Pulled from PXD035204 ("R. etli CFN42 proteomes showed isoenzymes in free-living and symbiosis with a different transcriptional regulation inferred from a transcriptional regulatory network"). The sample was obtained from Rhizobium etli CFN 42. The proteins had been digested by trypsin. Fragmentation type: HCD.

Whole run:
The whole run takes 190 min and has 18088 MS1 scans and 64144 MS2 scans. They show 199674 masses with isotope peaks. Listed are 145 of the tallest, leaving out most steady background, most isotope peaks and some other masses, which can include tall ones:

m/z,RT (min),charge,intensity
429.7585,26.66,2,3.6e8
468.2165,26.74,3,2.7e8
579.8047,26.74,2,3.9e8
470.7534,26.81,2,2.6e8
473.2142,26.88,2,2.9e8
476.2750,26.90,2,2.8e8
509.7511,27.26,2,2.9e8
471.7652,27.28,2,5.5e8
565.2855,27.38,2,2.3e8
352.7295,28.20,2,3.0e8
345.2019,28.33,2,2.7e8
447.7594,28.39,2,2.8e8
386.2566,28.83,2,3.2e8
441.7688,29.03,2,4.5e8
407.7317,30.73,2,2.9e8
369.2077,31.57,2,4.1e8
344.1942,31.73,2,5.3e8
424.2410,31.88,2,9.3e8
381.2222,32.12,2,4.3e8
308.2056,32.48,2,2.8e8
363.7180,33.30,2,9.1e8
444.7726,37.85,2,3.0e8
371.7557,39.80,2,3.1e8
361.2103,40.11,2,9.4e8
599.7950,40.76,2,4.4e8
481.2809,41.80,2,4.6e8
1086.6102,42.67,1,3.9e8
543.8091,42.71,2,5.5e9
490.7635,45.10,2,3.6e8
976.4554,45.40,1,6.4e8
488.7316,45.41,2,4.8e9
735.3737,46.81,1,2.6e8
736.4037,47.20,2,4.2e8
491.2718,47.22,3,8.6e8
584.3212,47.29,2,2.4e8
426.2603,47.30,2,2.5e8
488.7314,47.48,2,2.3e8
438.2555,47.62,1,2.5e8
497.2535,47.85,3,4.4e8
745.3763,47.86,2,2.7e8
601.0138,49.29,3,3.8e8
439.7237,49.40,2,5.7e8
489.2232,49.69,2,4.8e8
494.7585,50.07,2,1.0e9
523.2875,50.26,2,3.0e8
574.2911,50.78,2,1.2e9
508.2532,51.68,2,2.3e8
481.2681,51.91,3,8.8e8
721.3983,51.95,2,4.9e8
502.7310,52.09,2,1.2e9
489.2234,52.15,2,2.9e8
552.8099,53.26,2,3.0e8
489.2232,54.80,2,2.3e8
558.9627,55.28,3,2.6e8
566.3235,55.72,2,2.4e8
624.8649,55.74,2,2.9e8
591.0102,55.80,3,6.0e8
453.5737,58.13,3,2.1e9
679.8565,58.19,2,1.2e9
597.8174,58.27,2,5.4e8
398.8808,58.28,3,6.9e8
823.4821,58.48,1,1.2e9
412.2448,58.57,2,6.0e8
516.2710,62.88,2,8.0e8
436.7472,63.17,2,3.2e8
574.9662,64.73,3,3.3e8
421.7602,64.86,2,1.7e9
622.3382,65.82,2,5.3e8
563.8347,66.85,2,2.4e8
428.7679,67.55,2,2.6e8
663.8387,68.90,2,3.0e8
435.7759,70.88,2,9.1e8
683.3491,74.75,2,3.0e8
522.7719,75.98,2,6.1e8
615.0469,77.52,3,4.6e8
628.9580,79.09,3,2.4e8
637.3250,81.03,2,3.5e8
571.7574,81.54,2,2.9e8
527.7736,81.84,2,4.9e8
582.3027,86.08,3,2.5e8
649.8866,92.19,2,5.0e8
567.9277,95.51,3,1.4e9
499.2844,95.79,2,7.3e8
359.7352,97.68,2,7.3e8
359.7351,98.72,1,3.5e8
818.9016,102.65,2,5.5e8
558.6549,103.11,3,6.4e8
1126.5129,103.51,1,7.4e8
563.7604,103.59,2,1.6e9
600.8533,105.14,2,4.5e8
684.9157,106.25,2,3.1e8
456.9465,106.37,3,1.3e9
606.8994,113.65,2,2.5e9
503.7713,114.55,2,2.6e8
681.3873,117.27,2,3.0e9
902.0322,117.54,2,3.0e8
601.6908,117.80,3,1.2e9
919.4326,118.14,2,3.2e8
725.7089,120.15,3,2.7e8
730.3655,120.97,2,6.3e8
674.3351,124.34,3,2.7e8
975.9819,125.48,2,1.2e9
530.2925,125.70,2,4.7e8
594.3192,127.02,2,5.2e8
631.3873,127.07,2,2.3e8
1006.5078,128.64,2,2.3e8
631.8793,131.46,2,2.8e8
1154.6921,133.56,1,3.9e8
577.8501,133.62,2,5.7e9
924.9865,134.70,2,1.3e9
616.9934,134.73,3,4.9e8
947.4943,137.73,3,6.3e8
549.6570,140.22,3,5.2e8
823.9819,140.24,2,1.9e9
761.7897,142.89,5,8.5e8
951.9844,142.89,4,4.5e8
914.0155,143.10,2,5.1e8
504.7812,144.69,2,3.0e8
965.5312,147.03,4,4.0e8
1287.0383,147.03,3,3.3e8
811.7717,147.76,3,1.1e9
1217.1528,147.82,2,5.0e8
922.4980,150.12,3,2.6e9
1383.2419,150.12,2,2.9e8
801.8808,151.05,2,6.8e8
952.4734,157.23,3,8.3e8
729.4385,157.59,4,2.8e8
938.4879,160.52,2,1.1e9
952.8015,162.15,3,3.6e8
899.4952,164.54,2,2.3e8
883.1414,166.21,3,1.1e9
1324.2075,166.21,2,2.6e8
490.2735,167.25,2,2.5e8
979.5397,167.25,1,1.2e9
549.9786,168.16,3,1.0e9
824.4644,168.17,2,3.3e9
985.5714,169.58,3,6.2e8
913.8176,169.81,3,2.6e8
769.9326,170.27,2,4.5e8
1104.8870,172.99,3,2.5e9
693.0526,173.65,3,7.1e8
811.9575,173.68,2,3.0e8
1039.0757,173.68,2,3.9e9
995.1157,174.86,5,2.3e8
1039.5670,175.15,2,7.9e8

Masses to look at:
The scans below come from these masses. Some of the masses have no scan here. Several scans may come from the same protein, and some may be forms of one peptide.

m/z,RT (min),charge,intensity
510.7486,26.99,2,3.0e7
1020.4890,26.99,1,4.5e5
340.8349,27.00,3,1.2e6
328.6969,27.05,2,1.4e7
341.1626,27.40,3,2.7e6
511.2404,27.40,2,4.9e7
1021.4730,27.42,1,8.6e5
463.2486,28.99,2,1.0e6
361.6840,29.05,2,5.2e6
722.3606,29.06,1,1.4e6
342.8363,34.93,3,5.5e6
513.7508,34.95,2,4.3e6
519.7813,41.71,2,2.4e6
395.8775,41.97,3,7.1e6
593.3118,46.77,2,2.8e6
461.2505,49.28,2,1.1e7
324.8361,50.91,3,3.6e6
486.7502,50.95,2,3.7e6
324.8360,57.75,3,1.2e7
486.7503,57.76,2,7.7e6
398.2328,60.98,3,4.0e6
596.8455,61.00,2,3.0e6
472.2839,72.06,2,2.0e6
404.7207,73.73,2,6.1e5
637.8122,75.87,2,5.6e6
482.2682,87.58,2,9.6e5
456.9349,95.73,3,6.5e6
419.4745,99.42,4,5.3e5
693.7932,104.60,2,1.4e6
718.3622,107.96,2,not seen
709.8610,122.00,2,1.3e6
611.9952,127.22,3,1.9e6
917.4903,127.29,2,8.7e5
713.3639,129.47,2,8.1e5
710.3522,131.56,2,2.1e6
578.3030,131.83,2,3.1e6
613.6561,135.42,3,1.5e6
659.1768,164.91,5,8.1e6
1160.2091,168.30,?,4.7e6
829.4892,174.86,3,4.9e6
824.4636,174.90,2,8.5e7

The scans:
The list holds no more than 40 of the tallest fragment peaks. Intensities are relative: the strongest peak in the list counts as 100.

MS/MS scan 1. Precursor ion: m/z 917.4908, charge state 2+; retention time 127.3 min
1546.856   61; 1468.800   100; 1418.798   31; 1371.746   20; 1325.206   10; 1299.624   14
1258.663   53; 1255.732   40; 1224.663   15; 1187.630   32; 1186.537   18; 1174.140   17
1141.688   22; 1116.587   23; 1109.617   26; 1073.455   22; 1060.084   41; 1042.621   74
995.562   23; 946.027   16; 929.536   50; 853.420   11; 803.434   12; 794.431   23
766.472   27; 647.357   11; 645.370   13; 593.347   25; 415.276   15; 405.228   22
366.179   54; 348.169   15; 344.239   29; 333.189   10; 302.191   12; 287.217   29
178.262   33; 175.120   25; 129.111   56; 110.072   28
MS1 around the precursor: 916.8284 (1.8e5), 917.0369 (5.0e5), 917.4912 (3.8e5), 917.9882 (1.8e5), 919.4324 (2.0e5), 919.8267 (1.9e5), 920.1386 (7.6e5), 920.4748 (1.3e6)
Top hit: LDHPIAAC[Carbamidomethyl]LELANQLR - good
Protein: Sorbitol/mannitol operon transcriptional regulator protein (smoC, Q2K3Z8)
Marked peaks: 110.072 -> imm H, 175.120 -> y1, 348.169 -> b3-H2O, 366.179 -> b3, 647.357 -> b6, 794.431 -> y14-H2O 2+, 803.434 -> y14 2+, 1116.587 -> y9, 1187.630 -> y10, 1258.663 -> y11, 1371.746 -> y12, 1468.800 -> y13

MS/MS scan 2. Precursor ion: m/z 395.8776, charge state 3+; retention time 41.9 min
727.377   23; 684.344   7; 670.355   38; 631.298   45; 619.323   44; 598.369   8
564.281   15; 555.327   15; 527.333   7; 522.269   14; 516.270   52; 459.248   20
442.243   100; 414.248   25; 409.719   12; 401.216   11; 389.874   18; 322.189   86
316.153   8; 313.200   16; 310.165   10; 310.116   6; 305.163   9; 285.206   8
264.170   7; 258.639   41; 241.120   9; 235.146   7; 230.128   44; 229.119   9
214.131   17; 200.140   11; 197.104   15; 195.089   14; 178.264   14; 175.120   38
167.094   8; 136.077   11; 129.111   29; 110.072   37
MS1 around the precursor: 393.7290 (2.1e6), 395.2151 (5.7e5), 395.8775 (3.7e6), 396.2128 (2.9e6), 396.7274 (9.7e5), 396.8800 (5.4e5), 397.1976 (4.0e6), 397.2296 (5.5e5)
Top hit: GRVEIDGHFR - firm
Protein: Dihydrolipoyl dehydrogenase (NXC12_CH04037, A0AAN1BKE9)
Marked peaks: 110.072 -> imm H, 167.094 -> int(GH-CO), 175.120 -> y1, 195.089 -> int(GH), 197.104 -> b2-NH3, 214.131 -> b2, 229.119 -> int(VE), 230.128 -> y3 2+, 258.639 -> y4 2+, 285.206 -> a3, 305.163 -> y2-NH3, 310.116 -> int(DGH), 313.200 -> b3, 316.153 -> y5 2+, 322.189 -> y2, 389.874 -> precursor-H2O 3+, 414.248 -> a4, 442.243 -> b4, 459.248 -> y3, 516.270 -> y4, 527.333 -> a5, 555.327 -> b5, 631.298 -> y5, 670.355 -> b6, 727.377 -> b7

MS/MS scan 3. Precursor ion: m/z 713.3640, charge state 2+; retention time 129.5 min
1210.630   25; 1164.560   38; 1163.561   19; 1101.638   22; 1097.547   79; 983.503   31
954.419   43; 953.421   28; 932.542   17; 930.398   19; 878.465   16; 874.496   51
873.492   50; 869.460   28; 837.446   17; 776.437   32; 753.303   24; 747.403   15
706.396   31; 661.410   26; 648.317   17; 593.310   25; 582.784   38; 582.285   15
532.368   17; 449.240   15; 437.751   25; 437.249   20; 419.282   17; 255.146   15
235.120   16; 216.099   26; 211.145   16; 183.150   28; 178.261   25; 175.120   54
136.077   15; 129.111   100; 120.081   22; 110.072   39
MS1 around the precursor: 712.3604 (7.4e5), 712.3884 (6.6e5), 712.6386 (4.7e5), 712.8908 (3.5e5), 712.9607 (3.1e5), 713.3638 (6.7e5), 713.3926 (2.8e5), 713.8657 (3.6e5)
Top hit: NTINNYITSVMR - firm
Protein: Probable transcriptional regulator protein, LuxR family (RHE_CH00647, Q2KCH3)
Marked peaks: 136.077 -> imm Y, 175.120 -> y1, 216.099 -> b2, 593.310 -> y5, 706.396 -> y6, 869.460 -> y7, 983.503 -> y8, 1097.547 -> y9, 1210.630 -> y10

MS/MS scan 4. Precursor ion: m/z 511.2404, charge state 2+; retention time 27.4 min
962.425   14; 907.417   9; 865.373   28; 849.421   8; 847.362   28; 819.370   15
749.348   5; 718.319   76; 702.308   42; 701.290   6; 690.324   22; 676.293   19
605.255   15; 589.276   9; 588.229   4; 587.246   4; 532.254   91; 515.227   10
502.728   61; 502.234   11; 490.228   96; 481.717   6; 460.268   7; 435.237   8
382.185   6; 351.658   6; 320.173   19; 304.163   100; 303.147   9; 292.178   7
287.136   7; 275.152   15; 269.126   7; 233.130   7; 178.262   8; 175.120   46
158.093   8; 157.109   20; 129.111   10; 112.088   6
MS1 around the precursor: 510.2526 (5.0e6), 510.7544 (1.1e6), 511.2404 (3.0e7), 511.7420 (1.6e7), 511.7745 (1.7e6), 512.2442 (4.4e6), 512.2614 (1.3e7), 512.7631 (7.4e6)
Top hit: RYPN[Deamidated]GEER - firm
Protein: NADH-quinone oxidoreductase subunit I 1 (nuoI1, Q2K9S4)
Marked peaks: 112.088 -> imm R-NH3, 157.109 -> y1-H2O, 158.093 -> y1-NH3, 175.120 -> y1, 287.136 -> y2-NH3, 292.178 -> a2, 303.147 -> b2-NH3, 304.163 -> y2, 320.173 -> b2, 351.658 -> y6 2+, 490.228 -> y4, 502.234 -> precursor-H2O 2+, 502.728 -> precursor-NH3 2+, 515.227 -> b4-NH3, 532.254 -> b4, 587.246 -> y5-H2O, 588.229 -> y5-NH3, 589.276 -> b5, 605.255 -> y5, 690.324 -> a6, 701.290 -> b6-NH3, 702.308 -> y6, 718.319 -> b6, 819.370 -> a7, 847.362 -> b7, 865.373 -> y7

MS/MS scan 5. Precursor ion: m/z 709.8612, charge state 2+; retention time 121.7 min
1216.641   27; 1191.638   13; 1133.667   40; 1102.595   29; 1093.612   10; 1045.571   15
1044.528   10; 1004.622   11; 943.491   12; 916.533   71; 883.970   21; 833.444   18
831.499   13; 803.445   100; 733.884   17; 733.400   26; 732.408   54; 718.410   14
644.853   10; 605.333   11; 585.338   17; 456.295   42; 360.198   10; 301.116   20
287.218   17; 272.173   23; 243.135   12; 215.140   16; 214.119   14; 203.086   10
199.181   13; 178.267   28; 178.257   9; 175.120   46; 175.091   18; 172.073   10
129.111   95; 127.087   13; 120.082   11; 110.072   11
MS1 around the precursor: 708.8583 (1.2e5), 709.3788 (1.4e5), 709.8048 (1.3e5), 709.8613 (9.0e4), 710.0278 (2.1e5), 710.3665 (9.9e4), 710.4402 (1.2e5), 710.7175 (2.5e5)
Top hit: AMNGEIAFEPALR - firm
Protein: Phosphoserine phosphatase (serB, Q2K6H3)
Marked peaks: 120.082 -> imm F, 172.073 -> int(NG), 175.091 -> a2, 175.120 -> y1, 203.086 -> b2, 215.140 -> int(EI-CO), 243.135 -> int(EI), 301.116 -> int(NGE), 456.295 -> y4, 585.338 -> y5, 732.408 -> y6, 803.445 -> y7, 916.533 -> y8, 1045.571 -> y9, 1102.595 -> y10, 1216.641 -> y11

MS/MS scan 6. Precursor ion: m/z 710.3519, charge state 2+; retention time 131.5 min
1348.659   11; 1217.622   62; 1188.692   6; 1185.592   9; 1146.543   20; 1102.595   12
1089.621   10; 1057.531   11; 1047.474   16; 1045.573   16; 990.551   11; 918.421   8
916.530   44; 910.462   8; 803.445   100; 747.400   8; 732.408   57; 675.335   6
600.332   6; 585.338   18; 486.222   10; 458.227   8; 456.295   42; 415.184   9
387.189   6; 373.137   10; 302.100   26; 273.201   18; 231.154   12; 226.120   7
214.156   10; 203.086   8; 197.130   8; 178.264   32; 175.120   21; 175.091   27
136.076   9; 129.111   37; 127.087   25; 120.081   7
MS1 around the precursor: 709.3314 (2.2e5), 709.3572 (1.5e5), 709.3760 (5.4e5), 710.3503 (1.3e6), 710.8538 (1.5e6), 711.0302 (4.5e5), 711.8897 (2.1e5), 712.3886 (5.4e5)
Relative to scan 5, this peptide measures about 0.98 Da heavier. The peaks in common include that scan's y1, y4, y5, y6, y7, y8, y9 and y10. Shifted by that mass: scan 5's y11 to 1217.622.
Top hit: AMN[Deamidated]GEIAFEPALR - firm
Protein: Phosphoserine phosphatase (serB, Q2K6H3)
Marked peaks: 120.081 -> imm F, 175.091 -> a2, 175.120 -> y1, 203.086 -> b2, 302.100 -> int(N[Deamidated]GE), 415.184 -> int(N[Deamidated]GEI), 456.295 -> y4, 585.338 -> y5, 732.408 -> y6, 803.445 -> y7, 916.530 -> y8, 1045.573 -> y9, 1102.595 -> y10, 1217.622 -> y11, 1348.659 -> y12

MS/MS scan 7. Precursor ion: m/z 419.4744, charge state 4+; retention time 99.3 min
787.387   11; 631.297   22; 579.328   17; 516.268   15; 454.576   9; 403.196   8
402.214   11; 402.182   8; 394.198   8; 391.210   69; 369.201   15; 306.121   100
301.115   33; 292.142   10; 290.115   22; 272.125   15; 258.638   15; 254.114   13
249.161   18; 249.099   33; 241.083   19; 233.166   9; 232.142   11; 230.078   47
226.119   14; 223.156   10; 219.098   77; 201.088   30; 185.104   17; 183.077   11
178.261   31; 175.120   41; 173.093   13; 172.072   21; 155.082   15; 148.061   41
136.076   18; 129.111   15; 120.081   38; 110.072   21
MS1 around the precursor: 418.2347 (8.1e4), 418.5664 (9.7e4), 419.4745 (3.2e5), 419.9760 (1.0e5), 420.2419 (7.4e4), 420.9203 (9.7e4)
Top hit: EAIGPHIGIGVDFHGR - firm
Protein: Galactonate dehydratase protein (dgoA, Q2K3Y4)
Marked peaks: 110.072 -> imm H, 120.081 -> imm F, 173.093 -> a2, 175.120 -> y1, 183.077 -> b2-H2O, 185.104 -> y3 2+, 201.088 -> b2, 232.142 -> y2, 258.638 -> y4 2+, 272.125 -> int(GVD), 292.142 -> int(GPH), 369.201 -> y3, 394.198 -> y7 2+, 454.576 -> y13 3+, 516.268 -> y4, 631.297 -> y5, 787.387 -> y7

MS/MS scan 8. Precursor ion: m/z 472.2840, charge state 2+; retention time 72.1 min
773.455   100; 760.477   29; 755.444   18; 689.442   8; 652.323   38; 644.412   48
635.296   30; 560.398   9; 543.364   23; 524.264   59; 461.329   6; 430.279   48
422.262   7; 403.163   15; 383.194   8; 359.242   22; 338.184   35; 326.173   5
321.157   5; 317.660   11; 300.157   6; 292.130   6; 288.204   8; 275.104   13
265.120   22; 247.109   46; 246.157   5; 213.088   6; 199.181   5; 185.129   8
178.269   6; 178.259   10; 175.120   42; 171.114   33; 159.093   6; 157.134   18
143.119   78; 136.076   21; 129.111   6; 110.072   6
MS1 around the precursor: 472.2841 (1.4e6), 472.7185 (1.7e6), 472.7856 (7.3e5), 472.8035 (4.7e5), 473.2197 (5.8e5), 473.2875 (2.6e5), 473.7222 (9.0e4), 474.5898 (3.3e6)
Top hit: AVETIAAIR - firm
Protein: Galactonate dehydratase protein (dgoA, Q2K3Y4)
Marked peaks: 143.119 -> a2, 157.134 -> int(IA-CO), 171.114 -> b2, 175.120 -> y1, 185.129 -> int(IA), 288.204 -> y2, 300.157 -> b3, 359.242 -> y3, 383.194 -> b4-H2O, 430.279 -> y4, 543.364 -> y5, 644.412 -> y6, 755.444 -> y7-H2O, 773.455 -> y7

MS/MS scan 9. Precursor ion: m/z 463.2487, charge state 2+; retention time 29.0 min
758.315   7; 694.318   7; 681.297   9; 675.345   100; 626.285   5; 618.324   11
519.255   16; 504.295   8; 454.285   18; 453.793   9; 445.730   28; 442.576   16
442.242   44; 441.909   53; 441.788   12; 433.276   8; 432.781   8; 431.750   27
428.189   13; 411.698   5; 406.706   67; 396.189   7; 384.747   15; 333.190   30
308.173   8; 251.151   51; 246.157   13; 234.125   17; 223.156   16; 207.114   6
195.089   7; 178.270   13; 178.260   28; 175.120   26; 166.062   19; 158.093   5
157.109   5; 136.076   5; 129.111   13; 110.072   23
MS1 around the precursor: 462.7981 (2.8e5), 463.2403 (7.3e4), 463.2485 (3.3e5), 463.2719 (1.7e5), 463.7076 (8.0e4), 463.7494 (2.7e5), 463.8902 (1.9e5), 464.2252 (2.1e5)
Top hit: LHGVADTGR - firm
Protein: Probable transcriptional regulator protein, LuxR family (RHE_CH00647, Q2KCH3)
Marked peaks: 110.072 -> imm H, 157.109 -> y1-H2O, 158.093 -> y1-NH3, 175.120 -> y1, 195.089 -> int(HG), 223.156 -> a2, 251.151 -> b2, 308.173 -> b3, 333.190 -> y3, 406.706 -> y8 2+, 519.255 -> y5, 618.324 -> y6, 675.345 -> y7

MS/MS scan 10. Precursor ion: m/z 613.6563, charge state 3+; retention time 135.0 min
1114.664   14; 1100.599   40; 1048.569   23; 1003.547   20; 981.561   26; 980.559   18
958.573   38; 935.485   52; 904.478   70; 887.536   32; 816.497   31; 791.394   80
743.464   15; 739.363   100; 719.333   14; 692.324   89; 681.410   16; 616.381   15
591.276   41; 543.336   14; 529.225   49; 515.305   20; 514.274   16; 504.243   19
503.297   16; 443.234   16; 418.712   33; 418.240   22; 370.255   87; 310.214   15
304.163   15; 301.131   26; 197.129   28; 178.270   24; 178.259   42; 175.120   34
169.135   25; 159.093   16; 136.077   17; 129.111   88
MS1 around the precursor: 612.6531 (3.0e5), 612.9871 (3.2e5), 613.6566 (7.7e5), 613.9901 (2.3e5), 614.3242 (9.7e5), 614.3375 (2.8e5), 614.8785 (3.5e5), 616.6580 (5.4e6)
Top hit: HYPMPLPVLVTSAEER - firm
Protein: Sorbitol/mannitol operon transcriptional regulator protein (smoC, Q2K3Z8)
Marked peaks: 136.077 -> imm Y, 169.135 -> int(PV-CO), 175.120 -> y1, 197.129 -> int(PV), 301.131 -> b2, 304.163 -> y2, 310.214 -> int(LPV), 418.712 -> b7 2+, 504.243 -> y4, 529.225 -> b4, 591.276 -> y5, 692.324 -> y6, 739.363 -> b6, 791.394 -> y7, 904.478 -> y8, 935.485 -> b8, 1003.547 -> y9, 1048.569 -> b9, 1100.599 -> y10

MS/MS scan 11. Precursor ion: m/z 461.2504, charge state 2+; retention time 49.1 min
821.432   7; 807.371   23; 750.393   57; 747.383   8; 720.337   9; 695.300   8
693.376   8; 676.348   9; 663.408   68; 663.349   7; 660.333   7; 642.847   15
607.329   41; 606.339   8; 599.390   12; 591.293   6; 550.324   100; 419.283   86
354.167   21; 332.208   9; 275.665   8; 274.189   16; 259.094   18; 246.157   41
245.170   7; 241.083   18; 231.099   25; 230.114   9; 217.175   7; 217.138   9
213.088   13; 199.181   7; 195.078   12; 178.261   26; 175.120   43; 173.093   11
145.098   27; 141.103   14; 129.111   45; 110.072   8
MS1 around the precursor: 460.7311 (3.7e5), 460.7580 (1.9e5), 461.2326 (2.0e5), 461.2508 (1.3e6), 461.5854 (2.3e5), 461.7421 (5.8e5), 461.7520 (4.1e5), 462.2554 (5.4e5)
Top hit: EVYRGAAR - tentative
Protein: Maltose/maltodextrin transport system permease protein MalG (RHE_PF00567, Q2JY81), if the peptide is right
Marked peaks: 175.120 -> y1, 246.157 -> y2, 676.348 -> b6, 747.383 -> b7

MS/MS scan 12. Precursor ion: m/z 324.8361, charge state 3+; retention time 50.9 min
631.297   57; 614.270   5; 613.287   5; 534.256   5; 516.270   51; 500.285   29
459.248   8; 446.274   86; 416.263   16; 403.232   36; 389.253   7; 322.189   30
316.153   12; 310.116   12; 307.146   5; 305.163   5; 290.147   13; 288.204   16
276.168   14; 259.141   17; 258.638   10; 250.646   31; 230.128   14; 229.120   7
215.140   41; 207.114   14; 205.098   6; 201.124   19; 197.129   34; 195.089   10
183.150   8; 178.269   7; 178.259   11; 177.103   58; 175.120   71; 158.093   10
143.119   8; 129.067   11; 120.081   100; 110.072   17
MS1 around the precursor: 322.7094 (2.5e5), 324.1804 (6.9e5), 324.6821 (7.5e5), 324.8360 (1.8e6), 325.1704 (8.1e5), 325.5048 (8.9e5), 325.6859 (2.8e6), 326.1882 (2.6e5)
Relative to scan 2, this peptide measures about 213.12 Da lighter. Recurring here: that scan's y1, y2, y3, y3 2+, y4, y4 2+, y5 and y5 2+. Shifted by that mass: that scan's b4 to 229.120 (b2 here).
Top hit: VEIDGHFR - firm
Protein: Dihydrolipoyl dehydrogenase (NXC12_CH04037, A0AAN1BKE9)
Marked peaks: 110.072 -> imm H, 120.081 -> imm F, 158.093 -> y1-NH3, 175.120 -> y1, 195.089 -> int(GH), 201.124 -> a2, 229.120 -> b2, 230.128 -> y3 2+, 258.638 -> y4 2+, 305.163 -> y2-NH3, 307.146 -> y5-H2O 2+, 310.116 -> int(DGH), 316.153 -> y5 2+, 322.189 -> y2, 459.248 -> y3, 516.270 -> y4, 613.287 -> y5-H2O, 614.270 -> y5-NH3, 631.297 -> y5

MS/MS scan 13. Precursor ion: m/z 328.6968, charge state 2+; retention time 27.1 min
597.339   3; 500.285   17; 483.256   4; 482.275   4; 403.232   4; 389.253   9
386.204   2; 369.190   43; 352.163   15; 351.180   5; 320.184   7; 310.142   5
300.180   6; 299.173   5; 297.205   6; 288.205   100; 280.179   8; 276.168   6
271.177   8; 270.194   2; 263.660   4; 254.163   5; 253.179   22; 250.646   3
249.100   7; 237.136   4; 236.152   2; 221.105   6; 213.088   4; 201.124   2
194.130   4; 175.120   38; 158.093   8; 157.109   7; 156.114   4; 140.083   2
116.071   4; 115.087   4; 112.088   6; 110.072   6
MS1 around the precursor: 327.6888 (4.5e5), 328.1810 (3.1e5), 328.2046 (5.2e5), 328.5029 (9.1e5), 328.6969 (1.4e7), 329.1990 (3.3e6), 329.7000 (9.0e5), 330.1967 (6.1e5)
Top hit: not identified

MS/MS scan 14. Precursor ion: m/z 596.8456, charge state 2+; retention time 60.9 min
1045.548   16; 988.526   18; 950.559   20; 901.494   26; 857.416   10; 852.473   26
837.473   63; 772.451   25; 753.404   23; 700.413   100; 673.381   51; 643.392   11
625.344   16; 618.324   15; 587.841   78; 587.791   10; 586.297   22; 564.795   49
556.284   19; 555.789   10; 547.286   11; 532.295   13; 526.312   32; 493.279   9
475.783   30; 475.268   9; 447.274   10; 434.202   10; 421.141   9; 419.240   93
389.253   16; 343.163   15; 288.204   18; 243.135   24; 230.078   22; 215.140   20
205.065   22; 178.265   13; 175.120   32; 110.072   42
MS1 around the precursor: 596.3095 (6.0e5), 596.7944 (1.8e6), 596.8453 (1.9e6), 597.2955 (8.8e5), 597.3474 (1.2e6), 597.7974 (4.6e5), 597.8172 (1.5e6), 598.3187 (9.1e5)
Top hit: ELLHGQQLVR - firm
Protein: Sorbitol/mannitol operon transcriptional regulator protein (smoC, Q2K3Z8)
Marked peaks: 110.072 -> imm H, 175.120 -> y1, 215.140 -> a2, 243.135 -> b2, 419.240 -> y7 2+, 475.268 -> b4-H2O, 475.783 -> y8 2+, 493.279 -> b4, 532.295 -> b5-H2O, 587.841 -> precursor-H2O 2+, 643.392 -> y5, 700.413 -> y6, 837.473 -> y7, 901.494 -> b8-H2O, 950.559 -> y8
Apparently also in the isolation window: M[Oxidation]GSEVFHTLR (2+, m/z 596.79): 205.065 -> b2, 288.204 -> y2, 389.253 -> y3, 421.141 -> b4, 526.312 -> y4, 673.381 -> y5, 772.451 -> y6, 988.526 -> y8, 1045.548 -> y9

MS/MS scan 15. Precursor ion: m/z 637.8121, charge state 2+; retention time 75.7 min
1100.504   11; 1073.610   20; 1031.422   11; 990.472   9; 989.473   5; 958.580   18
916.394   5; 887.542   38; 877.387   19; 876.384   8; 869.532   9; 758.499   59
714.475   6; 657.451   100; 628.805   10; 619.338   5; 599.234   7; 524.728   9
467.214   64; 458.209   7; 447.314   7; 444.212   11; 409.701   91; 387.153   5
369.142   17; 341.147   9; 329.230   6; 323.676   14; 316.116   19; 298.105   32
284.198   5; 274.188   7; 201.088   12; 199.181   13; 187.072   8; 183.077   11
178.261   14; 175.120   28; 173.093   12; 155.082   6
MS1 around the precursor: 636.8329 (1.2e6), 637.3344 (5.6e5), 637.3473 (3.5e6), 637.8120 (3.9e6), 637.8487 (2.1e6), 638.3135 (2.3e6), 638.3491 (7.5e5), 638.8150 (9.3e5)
Top hit: LLDN[Deamidated]GDRWER - fair
Protein: NADH-quinone oxidoreductase subunit I 1 (nuoI1, Q2K9S4), if the peptide is right
Marked peaks: 175.120 -> y1, 199.181 -> a2, 409.701 -> y6 2+, 458.209 -> y7-H2O 2+, 467.214 -> y7 2+, 524.728 -> y8 2+, 628.805 -> precursor-H2O 2+, 916.394 -> y7-NH3, 1031.422 -> y8-NH3, 1100.504 -> b9

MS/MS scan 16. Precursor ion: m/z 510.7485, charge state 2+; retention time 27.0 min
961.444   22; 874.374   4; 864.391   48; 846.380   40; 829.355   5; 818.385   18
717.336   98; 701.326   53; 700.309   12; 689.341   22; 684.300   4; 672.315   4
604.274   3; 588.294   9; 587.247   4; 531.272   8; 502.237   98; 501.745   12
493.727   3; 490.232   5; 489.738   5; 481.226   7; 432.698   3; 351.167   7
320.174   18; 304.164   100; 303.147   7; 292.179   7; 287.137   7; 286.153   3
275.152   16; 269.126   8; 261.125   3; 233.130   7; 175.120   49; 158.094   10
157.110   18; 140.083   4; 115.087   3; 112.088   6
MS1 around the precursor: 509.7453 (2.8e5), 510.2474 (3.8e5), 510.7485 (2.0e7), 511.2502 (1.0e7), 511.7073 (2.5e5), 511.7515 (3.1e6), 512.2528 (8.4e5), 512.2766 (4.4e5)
Relative to scan 4, this peptide measures about 0.98 Da lighter. Shared peaks include scan 4's b2, y1, y2 and y4. Shifted by that mass: scan 4's b4 to 531.272, b5 to 588.294, b6 to 717.336, b7 to 846.380, y5 to 604.274.
Top hit: RYPNGEER - firm
Protein: NADH-quinone oxidoreductase subunit I 1 (nuoI1, Q2K9S4)
Marked peaks: 112.088 -> imm R-NH3, 157.110 -> y1-H2O, 158.094 -> y1-NH3, 175.120 -> y1, 233.130 -> int(YP-CO), 261.125 -> int(YP), 269.126 -> int(PNG), 286.153 -> y2-H2O, 287.137 -> y2-NH3, 292.179 -> a2, 303.147 -> b2-NH3, 304.164 -> y2, 320.174 -> b2, 351.167 -> y6 2+, 432.698 -> y7 2+, 490.232 -> y4, 501.745 -> precursor-H2O 2+, 502.237 -> precursor-NH3 2+, 531.272 -> b4, 587.247 -> y5-NH3, 588.294 -> b5, 604.274 -> y5, 684.300 -> y6-NH3, 689.341 -> a6, 700.309 -> b6-NH3, 701.326 -> y6, 717.336 -> b6, 818.385 -> a7, 829.355 -> b7-NH3, 846.380 -> b7, 864.391 -> y7

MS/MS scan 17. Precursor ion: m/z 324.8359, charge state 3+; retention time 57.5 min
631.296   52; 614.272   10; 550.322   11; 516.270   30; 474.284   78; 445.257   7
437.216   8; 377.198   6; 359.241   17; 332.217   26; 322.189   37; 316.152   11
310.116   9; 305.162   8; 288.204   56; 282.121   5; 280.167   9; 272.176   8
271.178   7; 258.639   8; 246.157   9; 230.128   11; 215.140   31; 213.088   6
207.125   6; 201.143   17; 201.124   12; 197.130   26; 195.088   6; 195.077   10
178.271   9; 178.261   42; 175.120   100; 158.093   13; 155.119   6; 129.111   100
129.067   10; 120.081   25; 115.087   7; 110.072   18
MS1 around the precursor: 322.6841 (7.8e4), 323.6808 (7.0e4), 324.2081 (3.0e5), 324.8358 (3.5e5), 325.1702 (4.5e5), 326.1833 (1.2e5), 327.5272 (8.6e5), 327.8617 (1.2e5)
The same precursor as scan 12, but 7 min later. Shared peaks include scan 12's y1, y2, y3 2+, y4, y4 2+, y5 and y5 2+.
Top hit: VEIDGHFR - firm
Protein: Dihydrolipoyl dehydrogenase (NXC12_CH04037, A0AAN1BKE9)
Marked peaks: 110.072 -> imm H, 120.081 -> imm F, 158.093 -> y1-NH3, 175.120 -> y1, 201.124 -> a2, 230.128 -> y3 2+, 258.639 -> y4 2+, 305.162 -> y2-NH3, 310.116 -> int(DGH), 316.152 -> y5 2+, 322.189 -> y2, 437.216 -> y7 2+, 516.270 -> y4, 614.272 -> y5-NH3, 631.296 -> y5

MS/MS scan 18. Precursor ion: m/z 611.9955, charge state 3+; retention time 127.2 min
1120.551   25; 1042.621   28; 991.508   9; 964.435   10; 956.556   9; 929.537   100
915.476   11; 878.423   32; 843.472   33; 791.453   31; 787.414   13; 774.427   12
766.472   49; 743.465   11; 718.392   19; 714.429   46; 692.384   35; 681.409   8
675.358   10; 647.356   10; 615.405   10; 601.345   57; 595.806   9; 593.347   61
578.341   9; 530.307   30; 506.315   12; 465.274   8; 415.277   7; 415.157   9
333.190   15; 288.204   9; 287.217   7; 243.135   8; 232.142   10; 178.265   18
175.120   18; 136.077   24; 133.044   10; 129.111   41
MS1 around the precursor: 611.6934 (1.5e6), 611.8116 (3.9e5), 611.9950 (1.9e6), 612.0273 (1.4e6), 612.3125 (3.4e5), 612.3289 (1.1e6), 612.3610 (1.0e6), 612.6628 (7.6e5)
Top hit: LDHPIAAC[Carbamidomethyl]LELANQLR - firm
Protein: Sorbitol/mannitol operon transcriptional regulator protein (smoC, Q2K3Z8)
Marked peaks: 133.044 -> imm C(cam), 175.120 -> y1, 288.204 -> y2, 530.307 -> y4, 601.345 -> y5, 647.356 -> b6, 714.429 -> y6, 718.392 -> b7, 843.472 -> y7, 878.423 -> b8, 956.556 -> y8, 991.508 -> b9, 1120.551 -> b10

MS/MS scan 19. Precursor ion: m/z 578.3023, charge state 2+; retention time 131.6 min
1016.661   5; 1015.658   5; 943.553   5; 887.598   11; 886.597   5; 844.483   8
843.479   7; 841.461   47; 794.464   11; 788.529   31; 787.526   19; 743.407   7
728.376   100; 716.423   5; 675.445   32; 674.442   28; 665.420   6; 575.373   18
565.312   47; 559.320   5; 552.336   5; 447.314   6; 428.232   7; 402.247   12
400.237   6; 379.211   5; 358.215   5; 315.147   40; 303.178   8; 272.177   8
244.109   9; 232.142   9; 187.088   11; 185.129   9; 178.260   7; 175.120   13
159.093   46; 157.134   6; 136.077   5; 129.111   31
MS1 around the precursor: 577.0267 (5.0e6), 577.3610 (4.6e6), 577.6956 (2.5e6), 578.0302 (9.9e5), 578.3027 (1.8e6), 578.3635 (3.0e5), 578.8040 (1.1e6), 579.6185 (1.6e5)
Top hit: AGWLYYVAGR - firm
Protein: Sorbitol/mannitol operon transcriptional regulator protein (smoC, Q2K3Z8)
Marked peaks: 136.077 -> imm Y, 159.093 -> imm W, 175.120 -> y1, 232.142 -> y2, 244.109 -> int(GW), 303.178 -> y3, 315.147 -> b3, 400.237 -> a4, 402.247 -> y4, 428.232 -> b4, 565.312 -> y5, 728.376 -> y6, 841.461 -> y7

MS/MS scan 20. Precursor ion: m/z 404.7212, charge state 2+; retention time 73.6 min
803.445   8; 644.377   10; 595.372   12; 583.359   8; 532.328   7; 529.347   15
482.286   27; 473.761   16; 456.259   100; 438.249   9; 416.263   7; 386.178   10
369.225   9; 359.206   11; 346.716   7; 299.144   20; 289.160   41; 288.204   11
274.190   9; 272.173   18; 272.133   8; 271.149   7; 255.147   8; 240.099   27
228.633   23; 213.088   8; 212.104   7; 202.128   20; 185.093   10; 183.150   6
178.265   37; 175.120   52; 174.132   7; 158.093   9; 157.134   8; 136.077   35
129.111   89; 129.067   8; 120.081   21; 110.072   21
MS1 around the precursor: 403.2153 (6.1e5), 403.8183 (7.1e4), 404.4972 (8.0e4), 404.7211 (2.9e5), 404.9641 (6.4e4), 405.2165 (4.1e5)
Top hit: [Gln->pyro-Glu]-QQIPSPR - firm
Protein: Hypothetical conserved protein (RHE_PD00158, Q8KL59)
Marked peaks: 158.093 -> y1-NH3, 175.120 -> y1, 212.104 -> a2, 228.633 -> y4 2+, 240.099 -> b2, 255.147 -> y2-NH3, 272.173 -> y2, 359.206 -> y3, 438.249 -> y4-H2O, 456.259 -> y4

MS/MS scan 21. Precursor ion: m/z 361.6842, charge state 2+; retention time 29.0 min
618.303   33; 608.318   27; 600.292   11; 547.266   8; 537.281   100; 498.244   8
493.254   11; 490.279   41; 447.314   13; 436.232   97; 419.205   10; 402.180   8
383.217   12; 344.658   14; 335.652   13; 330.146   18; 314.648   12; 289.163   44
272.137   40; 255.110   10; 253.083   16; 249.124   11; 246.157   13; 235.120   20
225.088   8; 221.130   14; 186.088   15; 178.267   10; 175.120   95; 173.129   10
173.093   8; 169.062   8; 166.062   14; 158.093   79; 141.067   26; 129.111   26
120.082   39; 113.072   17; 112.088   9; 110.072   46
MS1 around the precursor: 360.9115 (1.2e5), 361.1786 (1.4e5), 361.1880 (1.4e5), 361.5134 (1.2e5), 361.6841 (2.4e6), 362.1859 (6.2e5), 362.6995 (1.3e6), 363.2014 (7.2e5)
Top hit: NATFGGR - firm
Protein: Probable sugar ABC transporter, substrate-binding protein (RHECIAT_CH0002100, B3PZJ4)
Marked peaks: 112.088 -> imm R-NH3, 120.082 -> imm F, 158.093 -> a2, 169.062 -> b2-NH3, 173.093 -> int(AT), 175.120 -> y1, 186.088 -> b2, 221.130 -> int(TF-CO), 249.124 -> int(TF), 272.137 -> y3-NH3, 289.163 -> y3, 419.205 -> y4-NH3, 436.232 -> y4, 537.281 -> y5, 608.318 -> y6

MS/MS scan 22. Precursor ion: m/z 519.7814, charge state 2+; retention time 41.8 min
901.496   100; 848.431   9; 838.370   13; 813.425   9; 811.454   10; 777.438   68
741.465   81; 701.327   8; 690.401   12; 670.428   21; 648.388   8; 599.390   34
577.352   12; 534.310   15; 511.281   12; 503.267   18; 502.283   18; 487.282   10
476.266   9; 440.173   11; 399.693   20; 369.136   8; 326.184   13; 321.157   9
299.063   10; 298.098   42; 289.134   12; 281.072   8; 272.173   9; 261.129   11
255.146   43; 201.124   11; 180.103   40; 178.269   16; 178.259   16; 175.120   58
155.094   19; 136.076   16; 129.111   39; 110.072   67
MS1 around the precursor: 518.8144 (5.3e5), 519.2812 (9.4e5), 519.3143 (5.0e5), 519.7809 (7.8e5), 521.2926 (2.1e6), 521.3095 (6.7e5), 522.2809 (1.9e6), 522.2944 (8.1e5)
Top hit: HC[Carbamidomethyl]AAPILTR - firm
Protein: HTH-type transcriptional regulator TtuA (RHE_CH03286, Q2K536)
Marked peaks: 110.072 -> imm H, 175.120 -> y1, 298.098 -> b2, 369.136 -> b3, 440.173 -> b4, 599.390 -> y5, 670.428 -> y6, 741.465 -> y7, 901.496 -> y8

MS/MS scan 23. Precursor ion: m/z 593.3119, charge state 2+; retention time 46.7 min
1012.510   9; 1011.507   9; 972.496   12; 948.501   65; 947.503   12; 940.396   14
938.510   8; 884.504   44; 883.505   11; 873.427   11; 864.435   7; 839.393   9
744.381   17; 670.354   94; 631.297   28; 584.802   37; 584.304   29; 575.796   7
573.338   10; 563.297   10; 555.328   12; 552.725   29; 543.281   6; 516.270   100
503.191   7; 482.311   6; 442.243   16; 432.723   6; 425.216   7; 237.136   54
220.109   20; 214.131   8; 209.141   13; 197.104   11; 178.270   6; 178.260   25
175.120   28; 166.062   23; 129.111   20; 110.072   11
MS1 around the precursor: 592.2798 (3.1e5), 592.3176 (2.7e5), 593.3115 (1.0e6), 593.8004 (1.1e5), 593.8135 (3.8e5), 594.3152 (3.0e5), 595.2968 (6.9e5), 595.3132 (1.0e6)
The same neutral mass as scan 2, at another charge, but 5 min later. Recurring here: that scan's b2, b4, b5, b6, y1, y4 and y5.
Top hit: GRVEIDGHFR - firm
Protein: Dihydrolipoyl dehydrogenase (NXC12_CH04037, A0AAN1BKE9)
Marked peaks: 110.072 -> imm H, 175.120 -> y1, 197.104 -> b2-NH3, 214.131 -> b2, 425.216 -> b4-NH3, 432.723 -> b8 2+, 442.243 -> b4, 516.270 -> y4, 555.328 -> b5, 584.304 -> precursor-H2O 2+, 584.802 -> precursor-NH3 2+, 631.297 -> y5, 670.354 -> b6, 744.381 -> y6, 864.435 -> b8, 873.427 -> y7, 972.496 -> y8, 1011.507 -> b9, 1012.510 -> b9 13C

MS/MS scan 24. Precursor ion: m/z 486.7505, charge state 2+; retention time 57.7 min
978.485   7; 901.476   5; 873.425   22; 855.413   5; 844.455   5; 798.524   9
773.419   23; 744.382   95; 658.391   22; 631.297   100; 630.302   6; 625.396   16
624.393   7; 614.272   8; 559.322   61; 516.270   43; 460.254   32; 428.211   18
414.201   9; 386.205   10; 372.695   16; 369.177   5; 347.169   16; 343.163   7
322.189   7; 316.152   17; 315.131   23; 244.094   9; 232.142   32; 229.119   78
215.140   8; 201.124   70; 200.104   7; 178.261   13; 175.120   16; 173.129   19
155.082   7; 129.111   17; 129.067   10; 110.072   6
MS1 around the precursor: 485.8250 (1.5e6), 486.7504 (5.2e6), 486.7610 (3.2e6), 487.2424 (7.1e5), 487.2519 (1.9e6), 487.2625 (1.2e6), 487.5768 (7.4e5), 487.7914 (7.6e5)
The same neutral mass as scan 12, at another charge, but 7 min later. Shared peaks include that scan's b2, y1, y2, y4, y5 and y5 2+.
Top hit: VEIDGHFR - firm
Protein: Dihydrolipoyl dehydrogenase (NXC12_CH04037, A0AAN1BKE9)
Marked peaks: 110.072 -> imm H, 175.120 -> y1, 201.124 -> a2, 229.119 -> b2, 316.152 -> y5 2+, 322.189 -> y2, 372.695 -> y6 2+, 428.211 -> y7-H2O 2+, 516.270 -> y4, 614.272 -> y5-NH3, 631.297 -> y5, 744.382 -> y6, 855.413 -> y7-H2O, 873.425 -> y7

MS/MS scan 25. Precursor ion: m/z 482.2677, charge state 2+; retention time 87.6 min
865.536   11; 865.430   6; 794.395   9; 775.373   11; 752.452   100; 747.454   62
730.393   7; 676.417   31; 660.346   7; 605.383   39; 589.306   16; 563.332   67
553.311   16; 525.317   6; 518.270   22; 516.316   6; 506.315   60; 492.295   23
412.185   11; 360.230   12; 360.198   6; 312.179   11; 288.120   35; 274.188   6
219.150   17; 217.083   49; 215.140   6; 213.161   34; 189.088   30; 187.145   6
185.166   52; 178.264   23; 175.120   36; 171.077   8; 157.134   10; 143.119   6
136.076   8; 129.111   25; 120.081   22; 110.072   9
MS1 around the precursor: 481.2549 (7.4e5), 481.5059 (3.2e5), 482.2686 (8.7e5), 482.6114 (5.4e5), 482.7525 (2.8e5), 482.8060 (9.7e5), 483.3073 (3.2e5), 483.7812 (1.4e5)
Top hit: SEAIAFAVR - firm
Protein: Probable transcriptional regulator protein, LuxR family (RHE_CH00647, Q2KCH3)
Marked peaks: 120.081 -> imm F, 175.120 -> y1, 189.088 -> a2, 217.083 -> b2, 274.188 -> y2, 288.120 -> b3, 492.295 -> y4, 563.332 -> y5, 676.417 -> y6, 747.454 -> y7

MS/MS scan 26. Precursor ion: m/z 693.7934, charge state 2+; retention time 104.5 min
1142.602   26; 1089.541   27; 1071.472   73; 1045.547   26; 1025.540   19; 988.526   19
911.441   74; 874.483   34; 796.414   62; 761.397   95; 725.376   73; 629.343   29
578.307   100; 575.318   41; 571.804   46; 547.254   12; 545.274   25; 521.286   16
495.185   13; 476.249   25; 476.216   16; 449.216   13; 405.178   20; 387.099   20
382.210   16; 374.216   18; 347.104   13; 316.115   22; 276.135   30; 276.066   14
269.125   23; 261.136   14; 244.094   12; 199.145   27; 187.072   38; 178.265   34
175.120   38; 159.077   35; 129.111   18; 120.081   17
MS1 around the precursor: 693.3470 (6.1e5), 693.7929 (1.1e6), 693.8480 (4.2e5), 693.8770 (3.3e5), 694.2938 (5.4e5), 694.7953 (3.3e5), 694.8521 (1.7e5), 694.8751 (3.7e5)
Top hit: DAEC[Carbamidomethyl]DAFGFQAR - firm
Protein: Probable urease-associated protein (RHE_CH03307, Q2K515)
Marked peaks: 120.081 -> imm F, 159.077 -> a2, 175.120 -> y1, 187.072 -> b2, 276.066 -> int(C[Carbamidomethyl]D), 276.135 -> int(FQ), 316.115 -> b3, 347.104 -> int(C[Carbamidomethyl]DA), 374.216 -> y3, 521.286 -> y4, 578.307 -> y5, 725.376 -> y6, 796.414 -> y7, 911.441 -> y8, 1071.472 -> y9
Apparently also in the isolation window: AGDPGNLWVTAER (2+, m/z 693.35): 244.094 -> b3, 476.249 -> y4, 575.318 -> y5, 761.397 -> y6, 874.483 -> y7, 988.526 -> y8, 1045.547 -> y9, 1142.602 -> y10

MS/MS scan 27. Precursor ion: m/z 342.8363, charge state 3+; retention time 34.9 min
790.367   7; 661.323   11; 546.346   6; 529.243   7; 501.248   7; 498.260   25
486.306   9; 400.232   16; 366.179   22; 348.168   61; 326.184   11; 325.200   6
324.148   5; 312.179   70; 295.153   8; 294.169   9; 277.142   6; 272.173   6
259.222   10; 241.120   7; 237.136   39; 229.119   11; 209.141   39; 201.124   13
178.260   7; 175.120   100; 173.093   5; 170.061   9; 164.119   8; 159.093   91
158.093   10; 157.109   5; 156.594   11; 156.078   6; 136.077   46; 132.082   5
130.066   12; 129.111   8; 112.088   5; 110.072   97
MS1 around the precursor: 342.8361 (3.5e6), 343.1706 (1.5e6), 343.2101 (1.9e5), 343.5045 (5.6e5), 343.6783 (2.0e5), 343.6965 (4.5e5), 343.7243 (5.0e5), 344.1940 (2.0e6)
Top hit: HVEYWHR - firm
Protein: YciI-related domain-containing protein (NXC12_CH04043, A0AAN1BJ10)
Marked peaks: 110.072 -> imm H, 112.088 -> imm R-NH3, 136.077 -> imm Y, 156.594 -> y2 2+, 157.109 -> y1-H2O, 158.093 -> y1-NH3, 159.093 -> imm W, 175.120 -> y1, 201.124 -> int(VE-CO), 209.141 -> a2, 229.119 -> int(VE), 237.136 -> b2, 241.120 -> y3-NH3 2+, 294.169 -> y2-H2O, 295.153 -> y2-NH3, 312.179 -> y2, 324.148 -> int(WH), 348.168 -> b3-H2O, 366.179 -> b3, 498.260 -> y3, 501.248 -> a4, 529.243 -> b4, 661.323 -> y4, 790.367 -> y5

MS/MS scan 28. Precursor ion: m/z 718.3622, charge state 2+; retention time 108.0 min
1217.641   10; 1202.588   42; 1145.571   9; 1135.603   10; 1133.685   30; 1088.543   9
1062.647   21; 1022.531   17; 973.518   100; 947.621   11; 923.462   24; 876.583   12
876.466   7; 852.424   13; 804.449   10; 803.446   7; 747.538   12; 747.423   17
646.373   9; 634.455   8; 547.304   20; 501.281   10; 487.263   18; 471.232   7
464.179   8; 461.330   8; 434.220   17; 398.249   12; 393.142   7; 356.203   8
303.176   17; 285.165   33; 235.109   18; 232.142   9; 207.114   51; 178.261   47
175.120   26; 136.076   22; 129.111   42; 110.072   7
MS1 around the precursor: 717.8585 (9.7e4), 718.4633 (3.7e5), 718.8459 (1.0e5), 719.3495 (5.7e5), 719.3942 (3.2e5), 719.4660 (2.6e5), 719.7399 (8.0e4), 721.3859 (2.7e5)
Top hit: AM[Oxidation]NGEIAFEPALR selected as M+1 - speculative; alternatively NWIGRSEGM[Oxidation]TIR - speculative
Protein: Phosphoserine phosphatase (serB, Q2K6H3), if the peptide is right
Marked peaks (best match): 175.120 -> y1, 803.446 -> y7, 804.449 -> y7 13C

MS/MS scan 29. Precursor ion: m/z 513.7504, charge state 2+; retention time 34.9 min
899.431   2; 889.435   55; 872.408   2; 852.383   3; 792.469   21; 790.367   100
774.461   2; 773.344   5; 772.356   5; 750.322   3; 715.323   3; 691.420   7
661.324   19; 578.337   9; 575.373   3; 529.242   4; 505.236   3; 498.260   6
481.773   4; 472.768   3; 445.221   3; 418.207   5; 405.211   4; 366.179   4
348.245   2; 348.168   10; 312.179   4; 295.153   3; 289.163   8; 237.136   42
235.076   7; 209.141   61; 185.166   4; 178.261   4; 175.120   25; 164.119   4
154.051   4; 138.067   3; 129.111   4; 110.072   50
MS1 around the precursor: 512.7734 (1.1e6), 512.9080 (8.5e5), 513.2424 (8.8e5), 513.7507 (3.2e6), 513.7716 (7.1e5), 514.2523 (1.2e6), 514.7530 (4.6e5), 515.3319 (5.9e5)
Same neutral mass as scan 27, at another charge and at about the same time. Recurring here: scan 27's b2, b3, b4, y1, y2, y3, y4 and y5.
Top hit: HVEYWHR - firm
Protein: YciI-related domain-containing protein (NXC12_CH04043, A0AAN1BJ10)
Marked peaks: 110.072 -> imm H, 175.120 -> y1, 209.141 -> a2, 237.136 -> b2, 295.153 -> y2-NH3, 312.179 -> y2, 348.168 -> b3-H2O, 366.179 -> b3, 445.221 -> y6 2+, 498.260 -> y3, 505.236 -> precursor-NH3 2+, 529.242 -> b4, 661.324 -> y4, 715.323 -> b5, 772.356 -> y5-H2O, 773.344 -> y5-NH3, 790.367 -> y5, 852.383 -> b6, 872.408 -> y6-NH3, 889.435 -> y6

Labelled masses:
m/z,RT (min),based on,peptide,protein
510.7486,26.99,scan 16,RYPNGEER,nuoI1
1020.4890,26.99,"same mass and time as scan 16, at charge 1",RYPNGEER,nuoI1
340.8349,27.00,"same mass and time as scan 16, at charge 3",RYPNGEER,nuoI1
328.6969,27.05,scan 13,unlabelled,-
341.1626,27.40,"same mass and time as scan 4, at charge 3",RYPN[Deamidated]GEER,nuoI1
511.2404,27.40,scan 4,RYPN[Deamidated]GEER,nuoI1
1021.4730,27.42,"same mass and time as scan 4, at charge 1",RYPN[Deamidated]GEER,nuoI1
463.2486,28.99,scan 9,LHGVADTGR,"Probable transcriptional regulator protein, LuxR family (Q2KCH3)"
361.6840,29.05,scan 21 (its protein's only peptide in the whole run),NATFGGR,"Probable sugar ABC transporter, substrate-binding protein (B3PZJ4) (rests on one peptide)"
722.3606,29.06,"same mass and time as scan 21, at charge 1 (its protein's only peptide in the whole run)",NATFGGR,"Probable sugar ABC transporter, substrate-binding protein (B3PZJ4) (rests on one peptide)"
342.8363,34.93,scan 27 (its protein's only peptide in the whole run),HVEYWHR,YciI-related domain-containing protein (A0AAN1BJ10) (rests on one peptide)
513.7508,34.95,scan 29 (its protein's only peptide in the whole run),HVEYWHR,YciI-related domain-containing protein (A0AAN1BJ10) (rests on one peptide)
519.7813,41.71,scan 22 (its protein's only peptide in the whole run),HC[Carbamidomethyl]AAPILTR,HTH-type transcriptional regulator TtuA (Q2K536) (rests on one peptide)
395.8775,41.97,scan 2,GRVEIDGHFR,Dihydrolipoyl dehydrogenase (A0AAN1BKE9)
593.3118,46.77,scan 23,GRVEIDGHFR,Dihydrolipoyl dehydrogenase (A0AAN1BKE9)
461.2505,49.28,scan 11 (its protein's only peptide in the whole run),EVYRGAAR (only a guess),"Maltose/maltodextrin transport system permease protein MalG (Q2JY81), if the peptide is right (rests on one peptide)"
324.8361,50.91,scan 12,VEIDGHFR,Dihydrolipoyl dehydrogenase (A0AAN1BKE9)
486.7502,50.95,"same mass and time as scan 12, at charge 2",VEIDGHFR,Dihydrolipoyl dehydrogenase (A0AAN1BKE9)
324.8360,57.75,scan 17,VEIDGHFR,Dihydrolipoyl dehydrogenase (A0AAN1BKE9)
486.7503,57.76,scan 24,VEIDGHFR,Dihydrolipoyl dehydrogenase (A0AAN1BKE9)
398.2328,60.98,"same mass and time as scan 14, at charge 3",ELLHGQQLVR,smoC
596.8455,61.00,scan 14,ELLHGQQLVR,smoC
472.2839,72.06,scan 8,AVETIAAIR,dgoA
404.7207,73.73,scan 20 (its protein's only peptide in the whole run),[Gln->pyro-Glu]-QQIPSPR,Hypothetical conserved protein (Q8KL59) (rests on one peptide)
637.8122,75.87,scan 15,LLDN[Deamidated]GDRWER (uncertain),"nuoI1, if the peptide is right"
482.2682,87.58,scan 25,SEAIAFAVR,"Probable transcriptional regulator protein, LuxR family (Q2KCH3)"
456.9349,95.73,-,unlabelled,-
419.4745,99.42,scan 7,EAIGPHIGIGVDFHGR,dgoA
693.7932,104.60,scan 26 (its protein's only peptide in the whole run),DAEC[Carbamidomethyl]DAFGFQAR,Probable urease-associated protein (Q2K515) (rests on one peptide)
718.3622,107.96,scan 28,AM[Oxidation]NGEIAFEPALR selected as M+1 (only a guess),"serB, if the peptide is right"
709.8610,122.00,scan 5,AMNGEIAFEPALR,serB
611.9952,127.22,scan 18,LDHPIAAC[Carbamidomethyl]LELANQLR,smoC
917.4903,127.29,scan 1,LDHPIAAC[Carbamidomethyl]LELANQLR,smoC
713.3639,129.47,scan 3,NTINNYITSVMR,"Probable transcriptional regulator protein, LuxR family (Q2KCH3)"
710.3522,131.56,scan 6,AMN[Deamidated]GEIAFEPALR,serB
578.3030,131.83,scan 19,AGWLYYVAGR,smoC
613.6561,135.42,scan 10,HYPMPLPVLVTSAEER,smoC
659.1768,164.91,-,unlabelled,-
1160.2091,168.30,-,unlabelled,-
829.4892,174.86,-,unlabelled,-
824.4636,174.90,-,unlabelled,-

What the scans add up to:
- Scans 1, 10, 14, 18 and 19: 4 peptides of Sorbitol/mannitol operon transcriptional regulator protein (smoC, Q2K3Z8). These scans cover residues 17-26, 59-74 and 173-198 of its 317 residues.
- Scans 2, 12, 17, 23 and 24: 2 peptides of Dihydrolipoyl dehydrogenase (NXC12_CH04037, A0AAN1BKE9). These scans cover residues 295-304 of its 468 residues.
- Scans 3, 9 and 25: 3 peptides of Probable transcriptional regulator protein, LuxR family (RHE_CH00647, Q2KCH3). These scans cover residues 22-30, 203-214 and 222-230 of its 234 residues.
- Scans 7 and 8: 2 peptides of Galactonate dehydratase protein (dgoA, Q2K3Y4). These scans cover residues 163-187 of its 382 residues.